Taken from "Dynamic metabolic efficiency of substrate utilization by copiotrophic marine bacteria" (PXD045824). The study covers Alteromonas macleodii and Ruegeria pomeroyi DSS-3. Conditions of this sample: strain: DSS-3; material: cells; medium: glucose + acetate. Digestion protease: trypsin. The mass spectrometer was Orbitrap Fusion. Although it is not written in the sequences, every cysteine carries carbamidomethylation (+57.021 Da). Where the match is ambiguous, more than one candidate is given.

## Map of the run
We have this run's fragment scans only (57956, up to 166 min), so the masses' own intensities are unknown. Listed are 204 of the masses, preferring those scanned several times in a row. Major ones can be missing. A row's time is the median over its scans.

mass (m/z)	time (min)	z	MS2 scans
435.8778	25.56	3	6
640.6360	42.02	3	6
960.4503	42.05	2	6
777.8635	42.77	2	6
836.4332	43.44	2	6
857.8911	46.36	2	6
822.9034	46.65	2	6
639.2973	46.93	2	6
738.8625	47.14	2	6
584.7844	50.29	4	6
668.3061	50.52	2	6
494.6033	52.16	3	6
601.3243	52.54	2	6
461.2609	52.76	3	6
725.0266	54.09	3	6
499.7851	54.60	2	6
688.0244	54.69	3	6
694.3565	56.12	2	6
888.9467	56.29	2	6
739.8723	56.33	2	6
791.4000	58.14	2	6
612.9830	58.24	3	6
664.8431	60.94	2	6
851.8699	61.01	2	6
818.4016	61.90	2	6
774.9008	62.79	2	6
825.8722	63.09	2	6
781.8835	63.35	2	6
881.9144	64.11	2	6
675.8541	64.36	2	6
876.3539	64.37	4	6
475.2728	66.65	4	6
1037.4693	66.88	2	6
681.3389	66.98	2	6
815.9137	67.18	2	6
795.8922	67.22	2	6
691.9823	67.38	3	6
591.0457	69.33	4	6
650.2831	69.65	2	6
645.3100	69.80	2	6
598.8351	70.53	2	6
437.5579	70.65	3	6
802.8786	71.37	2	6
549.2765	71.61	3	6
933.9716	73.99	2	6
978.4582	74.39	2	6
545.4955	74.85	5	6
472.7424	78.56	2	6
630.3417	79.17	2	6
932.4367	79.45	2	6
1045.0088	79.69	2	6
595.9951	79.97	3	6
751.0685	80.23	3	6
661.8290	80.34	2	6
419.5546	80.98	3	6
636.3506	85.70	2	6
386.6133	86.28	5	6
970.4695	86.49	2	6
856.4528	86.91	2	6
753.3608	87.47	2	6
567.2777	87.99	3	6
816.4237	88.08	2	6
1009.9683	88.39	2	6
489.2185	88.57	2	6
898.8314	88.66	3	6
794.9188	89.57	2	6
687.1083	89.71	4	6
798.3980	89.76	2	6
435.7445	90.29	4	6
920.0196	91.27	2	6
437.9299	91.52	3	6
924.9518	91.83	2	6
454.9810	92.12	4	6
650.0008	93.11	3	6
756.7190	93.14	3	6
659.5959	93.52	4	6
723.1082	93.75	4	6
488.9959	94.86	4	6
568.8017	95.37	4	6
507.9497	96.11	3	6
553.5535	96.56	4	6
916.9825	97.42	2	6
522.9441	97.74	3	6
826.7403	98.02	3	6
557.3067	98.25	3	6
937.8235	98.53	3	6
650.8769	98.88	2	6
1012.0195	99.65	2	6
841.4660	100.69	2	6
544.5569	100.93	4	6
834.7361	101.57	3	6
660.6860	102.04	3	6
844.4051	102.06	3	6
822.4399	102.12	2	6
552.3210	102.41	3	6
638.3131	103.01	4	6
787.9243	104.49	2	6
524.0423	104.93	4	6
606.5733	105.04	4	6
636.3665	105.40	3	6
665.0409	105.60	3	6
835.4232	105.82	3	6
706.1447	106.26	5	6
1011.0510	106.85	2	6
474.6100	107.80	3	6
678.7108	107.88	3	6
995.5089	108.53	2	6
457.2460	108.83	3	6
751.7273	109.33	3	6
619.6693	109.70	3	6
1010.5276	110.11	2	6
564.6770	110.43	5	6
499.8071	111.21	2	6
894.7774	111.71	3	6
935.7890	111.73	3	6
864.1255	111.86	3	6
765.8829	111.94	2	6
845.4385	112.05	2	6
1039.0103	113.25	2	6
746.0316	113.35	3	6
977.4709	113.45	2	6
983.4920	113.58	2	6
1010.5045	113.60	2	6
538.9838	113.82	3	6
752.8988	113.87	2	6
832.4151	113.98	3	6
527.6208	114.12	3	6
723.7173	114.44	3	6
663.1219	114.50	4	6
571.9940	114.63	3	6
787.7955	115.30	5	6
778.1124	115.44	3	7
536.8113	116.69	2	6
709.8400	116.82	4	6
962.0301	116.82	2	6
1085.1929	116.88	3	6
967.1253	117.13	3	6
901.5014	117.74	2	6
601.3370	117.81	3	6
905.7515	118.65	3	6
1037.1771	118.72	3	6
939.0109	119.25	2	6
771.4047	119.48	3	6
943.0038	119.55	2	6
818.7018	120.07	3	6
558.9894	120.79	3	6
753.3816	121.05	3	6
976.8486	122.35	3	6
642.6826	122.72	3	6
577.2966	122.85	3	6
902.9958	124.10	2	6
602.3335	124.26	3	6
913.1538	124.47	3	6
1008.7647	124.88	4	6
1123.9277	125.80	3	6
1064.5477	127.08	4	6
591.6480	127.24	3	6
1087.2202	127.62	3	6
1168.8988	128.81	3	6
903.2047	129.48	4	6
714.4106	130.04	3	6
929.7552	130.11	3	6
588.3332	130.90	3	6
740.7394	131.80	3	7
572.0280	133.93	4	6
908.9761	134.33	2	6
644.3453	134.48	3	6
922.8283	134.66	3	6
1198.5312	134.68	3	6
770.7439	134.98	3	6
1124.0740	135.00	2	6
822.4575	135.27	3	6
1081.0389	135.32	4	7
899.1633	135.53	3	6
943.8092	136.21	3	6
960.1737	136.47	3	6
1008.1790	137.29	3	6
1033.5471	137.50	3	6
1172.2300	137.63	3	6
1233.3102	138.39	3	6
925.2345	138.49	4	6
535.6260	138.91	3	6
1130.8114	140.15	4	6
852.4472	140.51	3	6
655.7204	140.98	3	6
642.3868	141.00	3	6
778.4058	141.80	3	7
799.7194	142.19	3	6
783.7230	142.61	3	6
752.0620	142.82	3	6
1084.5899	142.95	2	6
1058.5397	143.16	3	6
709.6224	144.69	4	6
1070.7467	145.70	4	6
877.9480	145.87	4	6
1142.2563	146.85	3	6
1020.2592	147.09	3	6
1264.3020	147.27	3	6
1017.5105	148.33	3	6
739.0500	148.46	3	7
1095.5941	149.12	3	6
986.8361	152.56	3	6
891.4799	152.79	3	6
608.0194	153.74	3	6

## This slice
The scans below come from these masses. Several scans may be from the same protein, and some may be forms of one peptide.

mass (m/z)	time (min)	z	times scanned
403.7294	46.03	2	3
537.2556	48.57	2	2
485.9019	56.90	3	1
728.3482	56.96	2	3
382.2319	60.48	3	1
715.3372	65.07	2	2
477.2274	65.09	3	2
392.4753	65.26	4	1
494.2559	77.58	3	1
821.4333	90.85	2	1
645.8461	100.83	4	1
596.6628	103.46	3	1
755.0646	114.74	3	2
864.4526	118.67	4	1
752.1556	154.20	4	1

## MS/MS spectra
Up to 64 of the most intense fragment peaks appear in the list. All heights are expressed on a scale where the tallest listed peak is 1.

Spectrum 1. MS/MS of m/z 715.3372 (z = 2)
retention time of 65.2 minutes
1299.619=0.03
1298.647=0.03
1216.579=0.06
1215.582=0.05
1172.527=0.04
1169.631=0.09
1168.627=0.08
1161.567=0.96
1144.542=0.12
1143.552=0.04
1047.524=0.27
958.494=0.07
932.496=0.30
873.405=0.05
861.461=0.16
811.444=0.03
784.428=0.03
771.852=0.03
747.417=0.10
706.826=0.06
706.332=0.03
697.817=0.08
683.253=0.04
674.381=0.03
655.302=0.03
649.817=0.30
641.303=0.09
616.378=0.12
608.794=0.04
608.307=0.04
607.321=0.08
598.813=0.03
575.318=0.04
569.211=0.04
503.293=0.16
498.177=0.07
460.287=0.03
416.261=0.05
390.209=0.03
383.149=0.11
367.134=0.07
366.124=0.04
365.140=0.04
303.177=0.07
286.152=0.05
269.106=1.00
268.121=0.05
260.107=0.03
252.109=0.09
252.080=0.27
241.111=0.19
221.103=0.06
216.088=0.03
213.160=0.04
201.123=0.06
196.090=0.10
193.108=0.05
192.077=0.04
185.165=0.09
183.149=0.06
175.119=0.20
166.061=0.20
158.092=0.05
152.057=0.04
Peak labels: 269.11 is b(2), 1161.57 is y(11), 932.50 is y(9), 649.82 is y(12)^2, 1047.52 is y(10), 175.12 is y(1), 241.11 is a(2), 503.29 is y(5), 861.46 is y(8), 1144.54 is y(11)-17, 616.38 is y(6), 383.15 is b(3), 747.42 is y(7), 252.11 is internal-HN, 641.30 is y(12)-17^2, 367.13 is internal-HND, 303.18 is y(3), 498.18 is b(4), 201.12 is internal-LS, 706.83 is p-17^2, 416.26 is y(4), 158.09 is y(1)-17, 286.15 is y(3)-17, 1143.55 is y(11)-18, 569.21 is b(5), 683.25 is b(6), 366.12 is b(3)-17, 365.14 is b(3)-18, 706.33 is p-18^2
Matches:
  MHNDANMLSLGAR (prob. 70%)
  MHNDANMLSIGAR (prob. 25%)
The I/L forms fit the peaks equally well.
Source protein: Ribose 5-phosphate isomerase B (rpiB, Q5LNM3)
Apparently also in the isolation window: VISGMEHVDAITR/2 at m/z 714.37, with 213.16 is b(2), 460.29 is y(4), 575.32 is y(5), 674.38 is y(6), 811.44 is y(7), 1215.58 is y(11)

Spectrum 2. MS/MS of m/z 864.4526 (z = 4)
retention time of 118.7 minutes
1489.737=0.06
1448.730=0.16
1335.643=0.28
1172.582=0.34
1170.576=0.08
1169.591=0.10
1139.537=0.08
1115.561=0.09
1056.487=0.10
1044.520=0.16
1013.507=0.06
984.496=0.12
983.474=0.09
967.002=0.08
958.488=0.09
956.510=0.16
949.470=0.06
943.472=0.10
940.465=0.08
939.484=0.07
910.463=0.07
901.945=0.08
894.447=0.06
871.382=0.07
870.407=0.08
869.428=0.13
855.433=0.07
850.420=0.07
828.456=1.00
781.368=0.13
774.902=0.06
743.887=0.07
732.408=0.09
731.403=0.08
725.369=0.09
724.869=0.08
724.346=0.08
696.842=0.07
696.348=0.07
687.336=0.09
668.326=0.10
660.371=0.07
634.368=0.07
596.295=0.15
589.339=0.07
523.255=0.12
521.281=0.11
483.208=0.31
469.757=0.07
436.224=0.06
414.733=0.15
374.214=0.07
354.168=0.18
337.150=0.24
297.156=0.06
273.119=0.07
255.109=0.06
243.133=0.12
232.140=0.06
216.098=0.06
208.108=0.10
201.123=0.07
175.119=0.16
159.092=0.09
Peak labels: no ion series assigned
Matches: unidentified
Part of the spectrum fits: QPQVSPLKADENTIIGNTVLYGATDGHLFAAGR/4 at m/z 864.20, with 175.12 is y(1), 232.14 is y(2), 374.21 is y(4), 521.28 is y(5), 634.37 is y(6), 943.47 is y(9), 1044.52 is y(10), 1115.56 is y(11), 1172.58 is y(12), 1335.64 is y(13), 1448.73 is y(14)

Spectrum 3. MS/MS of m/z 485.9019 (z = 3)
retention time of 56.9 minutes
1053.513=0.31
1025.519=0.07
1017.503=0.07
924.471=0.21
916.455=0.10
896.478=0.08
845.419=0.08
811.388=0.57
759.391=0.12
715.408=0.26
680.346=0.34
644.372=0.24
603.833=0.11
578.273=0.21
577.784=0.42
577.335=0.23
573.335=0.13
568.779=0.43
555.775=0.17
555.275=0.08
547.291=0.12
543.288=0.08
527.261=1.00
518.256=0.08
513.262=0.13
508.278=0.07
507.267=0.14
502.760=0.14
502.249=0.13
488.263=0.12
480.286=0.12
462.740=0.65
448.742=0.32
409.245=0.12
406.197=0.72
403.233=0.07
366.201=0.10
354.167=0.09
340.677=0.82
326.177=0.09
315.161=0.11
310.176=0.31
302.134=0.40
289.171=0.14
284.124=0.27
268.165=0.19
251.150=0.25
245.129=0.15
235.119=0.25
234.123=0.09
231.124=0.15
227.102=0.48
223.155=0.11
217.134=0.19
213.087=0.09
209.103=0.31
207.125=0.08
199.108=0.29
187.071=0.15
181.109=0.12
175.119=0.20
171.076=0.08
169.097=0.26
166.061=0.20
Peak labels: 527.26 is b(9)^2, 340.68 is b(6)^2, 406.20 is b(7)^2, 462.74 is b(8)^2, 811.39 is b(7), 227.10 is internal-PE, 568.78 is b(10)-18^2, 577.78 is b(10)^2, 302.13 is y(3), 680.35 is b(6), 1053.51 is b(9), 209.10 is b(2), 199.11 is internal-TP, 284.12 is y(3)-18, 924.47 is b(8), 245.13 is internal-MI, 187.07 is y(2)-18, 181.11 is a(2), 896.48 is a(8), 518.26 is b(9)-18^2, 1025.52 is a(9)
Matches:
  HATRVDMIETPEG (prob. 99%)
Source protein: Ribose 5-phosphate isomerase B (rpiB, Q5LNM3)

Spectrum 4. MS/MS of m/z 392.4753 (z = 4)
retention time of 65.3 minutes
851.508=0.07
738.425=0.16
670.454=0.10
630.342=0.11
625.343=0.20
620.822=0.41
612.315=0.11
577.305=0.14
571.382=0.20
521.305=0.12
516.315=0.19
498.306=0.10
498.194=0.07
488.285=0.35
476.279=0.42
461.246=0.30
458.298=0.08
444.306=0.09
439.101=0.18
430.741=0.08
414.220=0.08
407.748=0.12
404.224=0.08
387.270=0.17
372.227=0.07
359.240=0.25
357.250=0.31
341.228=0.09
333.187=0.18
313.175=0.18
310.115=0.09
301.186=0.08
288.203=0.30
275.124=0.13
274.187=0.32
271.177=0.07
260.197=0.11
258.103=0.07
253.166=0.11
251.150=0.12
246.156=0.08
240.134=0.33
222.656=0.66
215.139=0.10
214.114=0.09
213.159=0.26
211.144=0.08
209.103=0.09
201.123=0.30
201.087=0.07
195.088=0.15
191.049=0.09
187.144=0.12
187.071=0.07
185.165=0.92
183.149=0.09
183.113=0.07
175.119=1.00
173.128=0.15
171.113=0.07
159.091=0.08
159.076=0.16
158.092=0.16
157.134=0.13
Peak labels: 175.12 is y(1), 185.17 is a(2), 222.66 is y(3)^2, 476.28 is y(8)^2, 620.82 is y(11)^2, 213.16 is b(2), 158.09 is y(1)-17, 577.31 is y(10)^2, 407.75 is y(7)^2, 612.32 is y(11)-17^2, 498.31 is internal-IDLR, 444.31 is y(3), 414.22 is y(11)^3, 372.23 is y(6)^2
Matches:
  IVLSSDHAAIDLRR via the M+1 peak (prob. 99%)
Source protein: Ribose 5-phosphate isomerase B (rpiB, Q5LNM3)

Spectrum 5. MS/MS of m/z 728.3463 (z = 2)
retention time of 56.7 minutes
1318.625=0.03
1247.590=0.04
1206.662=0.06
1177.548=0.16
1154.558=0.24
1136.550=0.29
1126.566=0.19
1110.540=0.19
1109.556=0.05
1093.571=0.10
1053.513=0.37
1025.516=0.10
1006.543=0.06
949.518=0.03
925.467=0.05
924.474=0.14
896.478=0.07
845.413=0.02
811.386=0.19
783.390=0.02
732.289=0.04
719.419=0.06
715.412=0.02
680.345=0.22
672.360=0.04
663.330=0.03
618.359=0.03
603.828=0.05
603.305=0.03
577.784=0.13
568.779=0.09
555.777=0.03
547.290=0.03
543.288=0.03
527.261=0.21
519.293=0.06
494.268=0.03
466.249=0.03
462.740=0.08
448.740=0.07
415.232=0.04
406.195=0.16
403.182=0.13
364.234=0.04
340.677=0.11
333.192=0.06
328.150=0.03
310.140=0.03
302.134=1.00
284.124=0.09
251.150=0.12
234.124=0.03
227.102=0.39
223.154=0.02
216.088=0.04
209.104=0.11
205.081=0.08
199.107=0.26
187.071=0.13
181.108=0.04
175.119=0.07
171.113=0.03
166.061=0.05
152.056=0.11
Same neutral mass as scan 3, in a different charge state and at about the same time. Recurring here: that scan's b(7), b(7)^2, b(8), b(8)^2, b(9), b(9)^2, b(10)^2 and y(3).
Peak labels: 302.13 is y(3), 227.10 is internal-PE, 1053.51 is b(9), 1136.55 is b(10)-18, 199.11 is internal-TP, 1154.56 is b(10), 680.35 is b(6), 527.26 is b(9)^2, 1126.57 is a(10), 811.39 is b(7), 406.20 is b(7)^2, 924.47 is b(8), 187.07 is y(2)-18, 403.18 is y(4), 577.78 is b(10)^2, 340.68 is b(6)^2, 209.10 is b(2), 1025.52 is a(9), 284.12 is y(3)-18, 568.78 is b(10)-18^2, 462.74 is b(8)^2, 205.08 is y(2), 896.48 is a(8), 1247.59 is y(11), 181.11 is a(2), 1318.63 is y(12), 171.11 is internal-TP-28, 466.25 is b(4), 310.14 is internal-ETP-18, 328.15 is internal-ETP, 783.39 is a(7)
Matches:
  HATRVDMIETPEG (prob. 99%)
Source protein: Ribose 5-phosphate isomerase B (rpiB, Q5LNM3)

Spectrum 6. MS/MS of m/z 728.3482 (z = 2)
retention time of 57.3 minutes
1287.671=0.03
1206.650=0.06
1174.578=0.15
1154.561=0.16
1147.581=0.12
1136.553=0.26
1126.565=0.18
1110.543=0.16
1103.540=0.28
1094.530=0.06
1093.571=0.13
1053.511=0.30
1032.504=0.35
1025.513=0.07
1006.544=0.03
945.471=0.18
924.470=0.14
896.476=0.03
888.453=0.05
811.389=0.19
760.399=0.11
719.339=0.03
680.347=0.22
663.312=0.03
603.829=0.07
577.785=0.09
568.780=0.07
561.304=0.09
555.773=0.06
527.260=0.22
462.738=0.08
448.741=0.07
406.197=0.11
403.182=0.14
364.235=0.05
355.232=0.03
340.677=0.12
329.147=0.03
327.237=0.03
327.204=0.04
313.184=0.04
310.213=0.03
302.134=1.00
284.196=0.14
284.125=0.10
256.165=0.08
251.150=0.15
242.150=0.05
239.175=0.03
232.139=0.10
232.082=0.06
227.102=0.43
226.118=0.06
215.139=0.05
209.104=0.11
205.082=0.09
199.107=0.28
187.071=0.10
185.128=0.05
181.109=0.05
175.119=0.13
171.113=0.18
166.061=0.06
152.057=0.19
Same neutral mass as scan 3, in a different charge state and at about the same time. The peaks in common include that scan's b(7), b(7)^2, b(8), b(8)^2, b(9), b(9)^2, b(10)^2 and y(3).
Peak labels: 302.13 is y(3), 227.10 is internal-PE, 1053.51 is b(9), 199.11 is internal-TP, 1136.55 is b(10)-18, 527.26 is b(9)^2, 680.35 is b(6), 811.39 is b(7), 1126.57 is a(10), 171.11 is internal-TP-28, 1154.56 is b(10), 924.47 is b(8), 403.18 is y(4), 340.68 is b(6)^2, 209.10 is b(2), 406.20 is b(7)^2, 187.07 is y(2)-18, 284.13 is y(3)-18, 205.08 is y(2), 577.79 is b(10)^2, 462.74 is b(8)^2, 568.78 is b(10)-18^2, 1025.51 is a(9), 181.11 is a(2), 896.48 is a(8), 719.34 is p-18^2
Matches:
  HATRVDMIETPEG (prob. 99%)
Source protein: Ribose 5-phosphate isomerase B (rpiB, Q5LNM3)

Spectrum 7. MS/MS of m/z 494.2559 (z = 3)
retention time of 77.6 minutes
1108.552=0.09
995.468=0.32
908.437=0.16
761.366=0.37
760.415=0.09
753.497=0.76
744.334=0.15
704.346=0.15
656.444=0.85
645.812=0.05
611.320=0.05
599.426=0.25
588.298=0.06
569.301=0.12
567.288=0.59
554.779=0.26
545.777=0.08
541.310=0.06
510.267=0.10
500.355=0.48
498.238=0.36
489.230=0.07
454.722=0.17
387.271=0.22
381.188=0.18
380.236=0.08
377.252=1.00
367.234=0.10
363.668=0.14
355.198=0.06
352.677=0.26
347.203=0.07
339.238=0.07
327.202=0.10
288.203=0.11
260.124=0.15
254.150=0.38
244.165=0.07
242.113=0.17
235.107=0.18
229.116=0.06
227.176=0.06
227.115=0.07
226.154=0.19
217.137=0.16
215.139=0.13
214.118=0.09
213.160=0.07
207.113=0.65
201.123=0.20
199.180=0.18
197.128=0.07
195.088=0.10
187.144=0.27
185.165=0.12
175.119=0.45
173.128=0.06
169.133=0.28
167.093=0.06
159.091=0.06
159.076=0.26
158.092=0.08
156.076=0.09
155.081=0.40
Peak labels: 567.29 is y(5), 175.12 is y(1), 761.37 is y(7), 498.24 is y(9)^2, 995.47 is y(9), 352.68 is y(6)^2, 554.78 is y(10)^2, 159.08 is b(2), 381.19 is y(7)^2, 242.11 is b(3)-18, 454.72 is y(8)^2, 908.44 is y(8), 704.35 is y(6), 744.33 is y(7)-17, 260.12 is b(3), 510.27 is y(4), 1108.55 is y(10), 158.09 is y(1)-17, 545.78 is y(10)-18^2, 489.23 is y(9)-18^2, 347.20 is y(3), 355.20 is b(4)-18, 611.32 is y(11)^2
Matches:
  TGTLLSFGHGYTAR (prob. 99%)
Source protein: NAD-dependent epimerase/dehydratase domain-containing protein (SPO3755, Q5LM08)
Apparently also in the isolation window: YAPGVLVIR/2 at m/z 494.30, with 235.11 is b(2), 288.20 is y(2), 387.27 is y(3), 500.36 is y(4), 599.43 is y(5), 656.44 is y(6), 753.50 is y(7)

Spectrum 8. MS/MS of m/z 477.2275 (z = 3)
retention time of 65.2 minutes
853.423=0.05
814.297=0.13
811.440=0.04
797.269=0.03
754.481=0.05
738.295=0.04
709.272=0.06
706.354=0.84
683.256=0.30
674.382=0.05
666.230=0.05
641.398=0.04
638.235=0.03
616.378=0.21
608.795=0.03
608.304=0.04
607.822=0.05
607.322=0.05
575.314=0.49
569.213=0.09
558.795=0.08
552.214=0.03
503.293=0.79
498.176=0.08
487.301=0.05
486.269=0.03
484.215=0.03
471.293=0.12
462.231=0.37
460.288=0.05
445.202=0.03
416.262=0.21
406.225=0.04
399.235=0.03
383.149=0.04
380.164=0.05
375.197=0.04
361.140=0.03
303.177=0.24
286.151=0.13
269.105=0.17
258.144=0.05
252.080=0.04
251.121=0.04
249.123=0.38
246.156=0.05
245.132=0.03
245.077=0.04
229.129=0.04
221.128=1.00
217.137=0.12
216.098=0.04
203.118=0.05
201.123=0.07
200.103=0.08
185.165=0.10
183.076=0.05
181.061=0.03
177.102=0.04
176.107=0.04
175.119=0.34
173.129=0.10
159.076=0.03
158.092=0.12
Peak labels: 503.29 is y(5), 175.12 is y(1), 683.26 is b(6), 303.18 is y(3), 416.26 is y(4), 616.38 is y(6), 269.11 is b(2), 814.30 is b(7), 286.15 is y(3)-17, 158.09 is y(1)-17, 569.21 is b(5), 498.18 is b(4), 246.16 is y(2), 258.14 is internal-SLG, 666.23 is b(6)-17, 383.15 is b(3), 229.13 is y(2)-17, 399.24 is y(4)-17, 486.27 is y(5)-17, 797.27 is b(7)-17
Matches:
  MHNDANMLSLGAR (prob. 70%)
  MHNDANMLSIGAR (prob. 25%)
The I/L forms fit the peaks equally well.
Source protein: Ribose 5-phosphate isomerase B (rpiB, Q5LNM3)
Apparently also in the isolation window: VISGMEHVDAITR/3 at m/z 476.58, with 460.29 is y(4), 575.31 is y(5), 674.38 is y(6), 811.44 is y(7), 853.42 is b(8)

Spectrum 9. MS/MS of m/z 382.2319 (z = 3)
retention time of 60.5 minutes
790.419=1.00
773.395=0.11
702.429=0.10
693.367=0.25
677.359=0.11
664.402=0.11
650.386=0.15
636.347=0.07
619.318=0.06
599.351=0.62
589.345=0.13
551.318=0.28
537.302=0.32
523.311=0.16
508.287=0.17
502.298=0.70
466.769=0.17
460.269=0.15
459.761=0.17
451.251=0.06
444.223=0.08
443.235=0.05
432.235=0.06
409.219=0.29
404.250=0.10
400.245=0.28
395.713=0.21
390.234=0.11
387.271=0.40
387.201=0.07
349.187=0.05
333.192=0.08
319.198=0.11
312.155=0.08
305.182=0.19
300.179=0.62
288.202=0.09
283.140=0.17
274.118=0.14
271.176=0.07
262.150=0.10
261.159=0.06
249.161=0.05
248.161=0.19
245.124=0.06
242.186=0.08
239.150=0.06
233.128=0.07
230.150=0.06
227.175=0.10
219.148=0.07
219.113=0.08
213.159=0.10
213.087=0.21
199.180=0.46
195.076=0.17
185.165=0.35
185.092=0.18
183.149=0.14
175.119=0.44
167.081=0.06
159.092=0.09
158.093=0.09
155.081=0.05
Peak labels: 790.42 is y(7), 199.18 is a(2), 175.12 is y(1), 409.22 is y(3), 693.37 is y(6), 395.71 is y(7)^2, 508.29 is y(4), 283.14 is internal-PGQ, 459.76 is y(8)^2, 773.40 is y(7)-17, 227.18 is b(2), 262.15 is y(2), 158.09 is y(1)-17, 636.35 is y(5), 387.20 is y(7)-17^2, 619.32 is y(5)-17, 245.12 is y(2)-17, 451.25 is y(8)-17^2
Matches:
  IIKPGQVFSR (prob. 99%)
Source protein: NAD-dependent epimerase/dehydratase domain-containing protein (SPO3755, Q5LM08)

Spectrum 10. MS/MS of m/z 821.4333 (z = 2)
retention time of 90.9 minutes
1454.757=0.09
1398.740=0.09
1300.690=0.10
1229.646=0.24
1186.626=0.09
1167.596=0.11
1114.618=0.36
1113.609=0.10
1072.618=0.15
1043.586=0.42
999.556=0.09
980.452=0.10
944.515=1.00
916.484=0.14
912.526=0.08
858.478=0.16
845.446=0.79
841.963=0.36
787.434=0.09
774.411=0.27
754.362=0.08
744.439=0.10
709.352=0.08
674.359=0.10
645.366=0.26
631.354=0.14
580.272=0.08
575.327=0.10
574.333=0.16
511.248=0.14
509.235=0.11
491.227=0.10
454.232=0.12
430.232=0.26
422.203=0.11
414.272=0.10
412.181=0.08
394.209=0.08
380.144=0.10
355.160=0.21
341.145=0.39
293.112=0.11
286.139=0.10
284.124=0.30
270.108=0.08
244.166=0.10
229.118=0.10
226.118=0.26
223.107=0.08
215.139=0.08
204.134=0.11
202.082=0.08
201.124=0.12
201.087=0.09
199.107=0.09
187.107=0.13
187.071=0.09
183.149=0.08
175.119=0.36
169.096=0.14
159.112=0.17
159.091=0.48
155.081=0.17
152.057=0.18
Peak labels: no ion series assigned
Matches: none found
Part of the spectrum fits: SVGPADAVVAEAGATGLR/2 at m/z 820.93, with 175.12 is y(1), 187.11 is b(2), 574.33 is y(6), 645.37 is y(7), 774.41 is y(8), 845.45 is y(9), 944.52 is y(10), 1043.59 is y(11), 1114.62 is y(12), 1229.65 is y(13), 1300.69 is y(14), 1454.76 is y(16)

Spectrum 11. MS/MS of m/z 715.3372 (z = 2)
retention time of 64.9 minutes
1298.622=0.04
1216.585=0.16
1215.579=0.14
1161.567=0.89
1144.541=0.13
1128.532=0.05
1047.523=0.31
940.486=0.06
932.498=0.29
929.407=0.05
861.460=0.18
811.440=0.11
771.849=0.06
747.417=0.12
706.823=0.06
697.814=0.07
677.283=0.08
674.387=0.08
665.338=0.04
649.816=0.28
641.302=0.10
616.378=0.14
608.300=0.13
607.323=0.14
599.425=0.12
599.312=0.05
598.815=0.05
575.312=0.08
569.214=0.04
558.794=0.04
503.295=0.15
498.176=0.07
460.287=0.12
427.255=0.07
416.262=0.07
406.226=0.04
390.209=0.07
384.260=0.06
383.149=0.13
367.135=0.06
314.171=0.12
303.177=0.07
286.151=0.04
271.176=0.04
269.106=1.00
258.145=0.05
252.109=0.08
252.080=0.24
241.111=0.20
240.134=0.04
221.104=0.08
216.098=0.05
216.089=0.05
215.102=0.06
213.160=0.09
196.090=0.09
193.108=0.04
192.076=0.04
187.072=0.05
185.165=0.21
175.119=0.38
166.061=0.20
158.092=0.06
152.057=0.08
Peak labels: 269.11 is b(2), 1161.57 is y(11), 175.12 is y(1), 1047.52 is y(10), 932.50 is y(9), 649.82 is y(12)^2, 241.11 is a(2), 861.46 is y(8), 503.30 is y(5), 616.38 is y(6), 383.15 is b(3), 1144.54 is y(11)-17, 747.42 is y(7), 641.30 is y(12)-17^2, 252.11 is internal-HN, 303.18 is y(3), 416.26 is y(4), 498.18 is b(4), 367.14 is internal-HND, 706.82 is p-17^2, 158.09 is y(1)-17, 187.07 is internal-DA, 258.15 is internal-SLG, 286.15 is y(3)-17, 569.21 is b(5), 240.13 is internal-SLG-18, 1298.62 is y(12)
Matches:
  MHNDANMLSLGAR (prob. 70%)
  MHNDANMLSIGAR (prob. 25%)
The I/L forms fit the peaks equally well.
Source protein: Ribose 5-phosphate isomerase B (rpiB, Q5LNM3)
Apparently also in the isolation window: VISGMEHVDAITR/2 at m/z 714.37, with 213.16 is b(2), 460.29 is y(4), 575.31 is y(5), 674.39 is y(6), 811.44 is y(7), 940.49 is y(8), 1215.58 is y(11)

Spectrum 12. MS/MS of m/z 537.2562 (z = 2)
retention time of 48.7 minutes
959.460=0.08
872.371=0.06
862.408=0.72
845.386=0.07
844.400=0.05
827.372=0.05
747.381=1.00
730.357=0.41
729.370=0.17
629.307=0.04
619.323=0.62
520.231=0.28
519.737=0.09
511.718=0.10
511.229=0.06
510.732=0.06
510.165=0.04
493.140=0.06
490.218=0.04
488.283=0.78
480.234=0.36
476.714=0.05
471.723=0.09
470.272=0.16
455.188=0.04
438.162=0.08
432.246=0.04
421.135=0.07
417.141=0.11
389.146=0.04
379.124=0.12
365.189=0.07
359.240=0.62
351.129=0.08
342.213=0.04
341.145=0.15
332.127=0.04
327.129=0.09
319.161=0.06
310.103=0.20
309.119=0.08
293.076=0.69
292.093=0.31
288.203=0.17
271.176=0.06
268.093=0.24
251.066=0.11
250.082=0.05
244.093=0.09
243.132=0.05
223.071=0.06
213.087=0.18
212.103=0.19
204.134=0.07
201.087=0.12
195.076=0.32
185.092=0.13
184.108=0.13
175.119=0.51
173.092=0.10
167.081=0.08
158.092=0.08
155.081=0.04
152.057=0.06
Peak labels: 747.38 is y(6), 488.28 is y(4), 862.41 is y(7), 359.24 is y(3), 619.32 is y(5), 175.12 is y(1), 730.36 is y(6)-17, 480.23 is y(8)^2, 195.08 is b(2)-17, 310.10 is b(3)-17, 212.10 is b(2), 213.09 is internal-PD, 288.20 is y(2), 729.37 is y(6)-18, 470.27 is y(4)-18, 341.15 is internal-PDQ, 185.09 is internal-PD-28, 184.11 is a(2), 201.09 is internal-EA, 173.09 is internal-EA-28, 471.72 is y(8)-17^2, 327.13 is b(3), 244.09 is internal-DQ, 959.46 is y(8), 158.09 is y(1)-17, 438.16 is b(4)-17, 309.12 is b(3)-18, 365.19 is y(6)-18^2, 845.39 is y(7)-17, 271.18 is y(2)-17, 844.40 is y(7)-18, 455.19 is b(4), 332.13 is internal-MEA, 342.21 is y(3)-17, 389.15 is internal-QME
Matches:
  NPDQMEAIR (prob. 99%)
Source protein: NAD-dependent epimerase/dehydratase domain-containing protein (SPO3755, Q5LM08)

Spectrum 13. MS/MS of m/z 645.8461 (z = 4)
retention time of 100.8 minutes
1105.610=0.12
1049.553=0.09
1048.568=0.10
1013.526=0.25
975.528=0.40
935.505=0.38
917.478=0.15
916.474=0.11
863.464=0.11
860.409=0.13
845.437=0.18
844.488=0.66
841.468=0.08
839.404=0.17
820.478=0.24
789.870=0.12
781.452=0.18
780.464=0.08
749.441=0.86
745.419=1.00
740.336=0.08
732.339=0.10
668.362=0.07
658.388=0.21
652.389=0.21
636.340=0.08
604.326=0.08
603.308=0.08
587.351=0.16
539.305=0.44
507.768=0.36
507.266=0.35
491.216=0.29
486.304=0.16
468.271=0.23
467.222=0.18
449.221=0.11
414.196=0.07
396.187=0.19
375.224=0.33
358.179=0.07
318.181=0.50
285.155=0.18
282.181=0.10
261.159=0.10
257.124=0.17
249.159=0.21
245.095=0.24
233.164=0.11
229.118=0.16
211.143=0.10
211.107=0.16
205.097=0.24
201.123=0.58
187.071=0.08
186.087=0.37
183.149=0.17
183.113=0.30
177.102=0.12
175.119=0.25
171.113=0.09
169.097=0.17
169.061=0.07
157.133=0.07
Peak labels: 749.44 is y(7), 201.12 is a(2), 318.18 is y(6)-17^2, 539.31 is y(5), 935.51 is y(9), 375.22 is y(7)^2, 175.12 is y(1), 820.48 is y(8), 468.27 is y(4), 652.39 is y(6), 396.19 is b(4)-18, 285.16 is internal-VGQ, 467.22 is b(5)-18, 257.12 is internal-GQA, 229.12 is b(2), 211.11 is b(2)-18, 1105.61 is y(11), 916.47 is b(18)^2, 282.18 is internal-APL, 1048.57 is y(20)^2, 414.20 is b(4)
Matches:
  EVGQAVQSVHQLAQGLDAPLAGHVR (prob. 90%)
Source protein: Transcriptional regulator, LysR family (SPO2098, Q5LRM7)

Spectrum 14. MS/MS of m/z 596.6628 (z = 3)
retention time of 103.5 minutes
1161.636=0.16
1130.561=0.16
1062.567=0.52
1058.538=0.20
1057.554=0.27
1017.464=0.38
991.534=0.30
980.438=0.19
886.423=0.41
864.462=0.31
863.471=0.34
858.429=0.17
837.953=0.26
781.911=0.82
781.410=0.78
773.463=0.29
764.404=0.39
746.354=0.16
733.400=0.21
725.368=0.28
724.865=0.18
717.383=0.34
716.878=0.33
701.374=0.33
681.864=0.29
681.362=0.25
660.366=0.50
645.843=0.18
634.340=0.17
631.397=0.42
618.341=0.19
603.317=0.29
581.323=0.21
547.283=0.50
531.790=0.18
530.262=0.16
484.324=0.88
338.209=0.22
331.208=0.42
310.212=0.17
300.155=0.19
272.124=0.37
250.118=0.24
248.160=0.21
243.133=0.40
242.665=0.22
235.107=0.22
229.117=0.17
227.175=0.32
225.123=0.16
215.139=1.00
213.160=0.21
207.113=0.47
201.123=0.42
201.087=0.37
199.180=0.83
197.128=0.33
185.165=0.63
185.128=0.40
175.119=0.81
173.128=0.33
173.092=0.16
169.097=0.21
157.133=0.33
Peak labels: 215.14 is a(2), 175.12 is y(1), 1062.57 is y(9), 243.13 is b(2), 764.40 is y(6), 272.12 is internal-AAE, 863.47 is y(7), 717.38 is y(13)^2 isotope, 716.88 is y(13)^2, 991.53 is y(8), 681.86 is y(12)^2 isotope, 681.36 is y(12)^2, 338.21 is b(3)-18, 581.32 is y(10)^2, 300.16 is internal-AEV, 531.79 is y(9)^2, 645.84 is y(11)^2, 1161.64 is y(10), 225.12 is b(2)-18
Matches:
  ELIAAEVAQVNKEFAR (prob. 90%)
Source protein: AMP-binding enzyme (SPO1847, Q5LSC1)

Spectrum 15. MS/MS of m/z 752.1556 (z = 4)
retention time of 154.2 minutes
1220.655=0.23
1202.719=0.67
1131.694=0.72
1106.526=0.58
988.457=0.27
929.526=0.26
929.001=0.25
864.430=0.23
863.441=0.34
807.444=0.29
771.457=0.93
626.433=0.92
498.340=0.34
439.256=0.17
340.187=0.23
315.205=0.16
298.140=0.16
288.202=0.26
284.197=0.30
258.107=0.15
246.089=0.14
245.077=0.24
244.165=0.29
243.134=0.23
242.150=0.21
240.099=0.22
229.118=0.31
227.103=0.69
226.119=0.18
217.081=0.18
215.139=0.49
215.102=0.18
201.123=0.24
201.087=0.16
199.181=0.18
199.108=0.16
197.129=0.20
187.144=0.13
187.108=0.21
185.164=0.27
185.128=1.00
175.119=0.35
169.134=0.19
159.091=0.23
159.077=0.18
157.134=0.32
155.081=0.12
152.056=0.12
Peak labels: no ion series assigned
Matches: no peptide assigned

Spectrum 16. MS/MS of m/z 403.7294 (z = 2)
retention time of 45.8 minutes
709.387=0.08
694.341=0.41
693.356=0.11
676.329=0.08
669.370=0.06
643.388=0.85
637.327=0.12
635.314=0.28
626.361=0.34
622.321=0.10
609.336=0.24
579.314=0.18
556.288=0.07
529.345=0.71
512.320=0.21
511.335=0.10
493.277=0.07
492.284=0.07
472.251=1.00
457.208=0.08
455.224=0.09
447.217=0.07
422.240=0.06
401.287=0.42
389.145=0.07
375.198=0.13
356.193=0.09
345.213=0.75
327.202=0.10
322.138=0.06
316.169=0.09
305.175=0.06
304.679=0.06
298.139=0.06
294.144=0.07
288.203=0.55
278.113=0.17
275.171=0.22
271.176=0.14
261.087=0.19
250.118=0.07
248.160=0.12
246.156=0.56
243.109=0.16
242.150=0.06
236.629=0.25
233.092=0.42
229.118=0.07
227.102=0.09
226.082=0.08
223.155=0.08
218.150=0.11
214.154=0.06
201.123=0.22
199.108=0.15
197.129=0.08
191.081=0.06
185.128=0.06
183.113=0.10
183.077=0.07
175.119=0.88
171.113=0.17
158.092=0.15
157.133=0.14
Peak labels: 175.12 is y(1), 246.16 is y(2), 199.11 is b(4)-17^2, 158.09 is y(1)-17, 183.11 is b(2)-17, 492.28 is y(4), 298.14 is b(3)-17
Matches:
  KADVFAR (prob. 25%)
  YANGLLR (prob. 20%)
The evidence is split between these peptides.
Source protein: diguanylate cyclase (BFV95_0160, A0AB36G4G4, Alteromonas macleodii), if the peptide is right

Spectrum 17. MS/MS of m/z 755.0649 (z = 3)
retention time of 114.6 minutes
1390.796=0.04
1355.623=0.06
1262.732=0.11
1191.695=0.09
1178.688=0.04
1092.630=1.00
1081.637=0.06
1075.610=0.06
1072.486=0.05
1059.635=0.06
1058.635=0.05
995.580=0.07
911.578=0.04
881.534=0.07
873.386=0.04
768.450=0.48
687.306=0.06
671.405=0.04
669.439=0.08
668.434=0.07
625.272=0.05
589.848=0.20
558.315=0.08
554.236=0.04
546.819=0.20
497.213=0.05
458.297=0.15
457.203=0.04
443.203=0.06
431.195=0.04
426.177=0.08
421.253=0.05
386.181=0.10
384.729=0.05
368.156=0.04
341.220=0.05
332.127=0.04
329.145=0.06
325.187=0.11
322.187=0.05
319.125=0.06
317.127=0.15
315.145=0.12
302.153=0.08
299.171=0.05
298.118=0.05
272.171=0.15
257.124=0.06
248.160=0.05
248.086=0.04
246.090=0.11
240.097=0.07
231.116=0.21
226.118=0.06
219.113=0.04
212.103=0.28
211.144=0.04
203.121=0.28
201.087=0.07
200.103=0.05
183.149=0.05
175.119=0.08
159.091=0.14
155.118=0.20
Peak labels: 1092.63 is y(9), 768.45 is y(6), 212.10 is internal-PN, 203.12 is a(2), 231.12 is b(2), 546.82 is y(9)^2, 159.09 is imm W, 315.15 is internal-QW, 1262.73 is y(11), 325.19 is internal-PNL, 386.18 is internal-WQA, 1191.70 is y(10), 302.15 is b(3), 175.12 is y(1), 558.32 is y(4), 881.53 is y(7), 201.09 is internal-AE, 995.58 is y(8), 257.12 is internal-QQ, 329.15 is internal-AEQ, 687.31 is b(6), 1075.61 is y(9)-17, 443.20 is internal-QQW, 384.73 is y(6)^2, 183.15 is internal-LP-28, 299.17 is internal-QAV, 322.19 is y(2), 1072.49 is b(9), 200.10 is internal-QA, 421.25 is y(3), 1390.80 is y(12), 211.14 is internal-LP, 431.20 is b(4), 873.39 is b(7), 457.20 is internal-AEQQ, 332.13 is internal-MAE
Matches:
  VMAEQQWQAVPNLPLHVFR (prob. 99%)
Source protein: NAD-dependent epimerase/dehydratase domain-containing protein (SPO3755, Q5LM08)

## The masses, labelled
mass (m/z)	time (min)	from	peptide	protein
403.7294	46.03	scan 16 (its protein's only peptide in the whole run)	KADVFAR (only a guess)	diguanylate cyclase (A0AB36G4G4), if the peptide is right (rests on one peptide)
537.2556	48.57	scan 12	NPDQMEAIR	NAD-dependent epimerase/dehydratase domain-containing protein (Q5LM08)
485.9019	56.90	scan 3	HATRVDMIETPEG	rpiB
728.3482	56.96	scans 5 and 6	HATRVDMIETPEG	rpiB
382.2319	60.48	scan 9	IIKPGQVFSR	NAD-dependent epimerase/dehydratase domain-containing protein (Q5LM08)
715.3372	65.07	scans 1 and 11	MHNDANMLSLGAR (I or L uncertain)	rpiB
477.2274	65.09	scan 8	MHNDANMLSLGAR (I or L uncertain)	rpiB
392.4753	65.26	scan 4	IVLSSDHAAIDLRR via the M+1 peak	rpiB
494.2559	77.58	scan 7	TGTLLSFGHGYTAR	NAD-dependent epimerase/dehydratase domain-containing protein (Q5LM08)
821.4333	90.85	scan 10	no label	-
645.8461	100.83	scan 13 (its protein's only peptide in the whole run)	EVGQAVQSVHQLAQGLDAPLAGHVR	Transcriptional regulator, LysR family (Q5LRM7) (rests on one peptide)
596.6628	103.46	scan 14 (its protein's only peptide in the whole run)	ELIAAEVAQVNKEFAR	AMP-binding enzyme (Q5LSC1) (rests on one peptide)
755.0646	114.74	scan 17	VMAEQQWQAVPNLPLHVFR	NAD-dependent epimerase/dehydratase domain-containing protein (Q5LM08)
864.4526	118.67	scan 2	no label	-
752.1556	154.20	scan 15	no label	-

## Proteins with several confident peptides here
- Scans 1, 3, 4, 5, 6, 8 and 11: 3 peptides of Ribose 5-phosphate isomerase B (rpiB, Q5LNM3). These scans cover residues 7-20, 101-113 and 137-149 of its 149 residues.
- Scans 7, 9, 12 and 17: 4 peptides of NAD-dependent epimerase/dehydratase domain-containing protein (SPO3755, Q5LM08). These scans cover residues 2-15, 34-42, 129-147 and 170-179 of its 283 residues.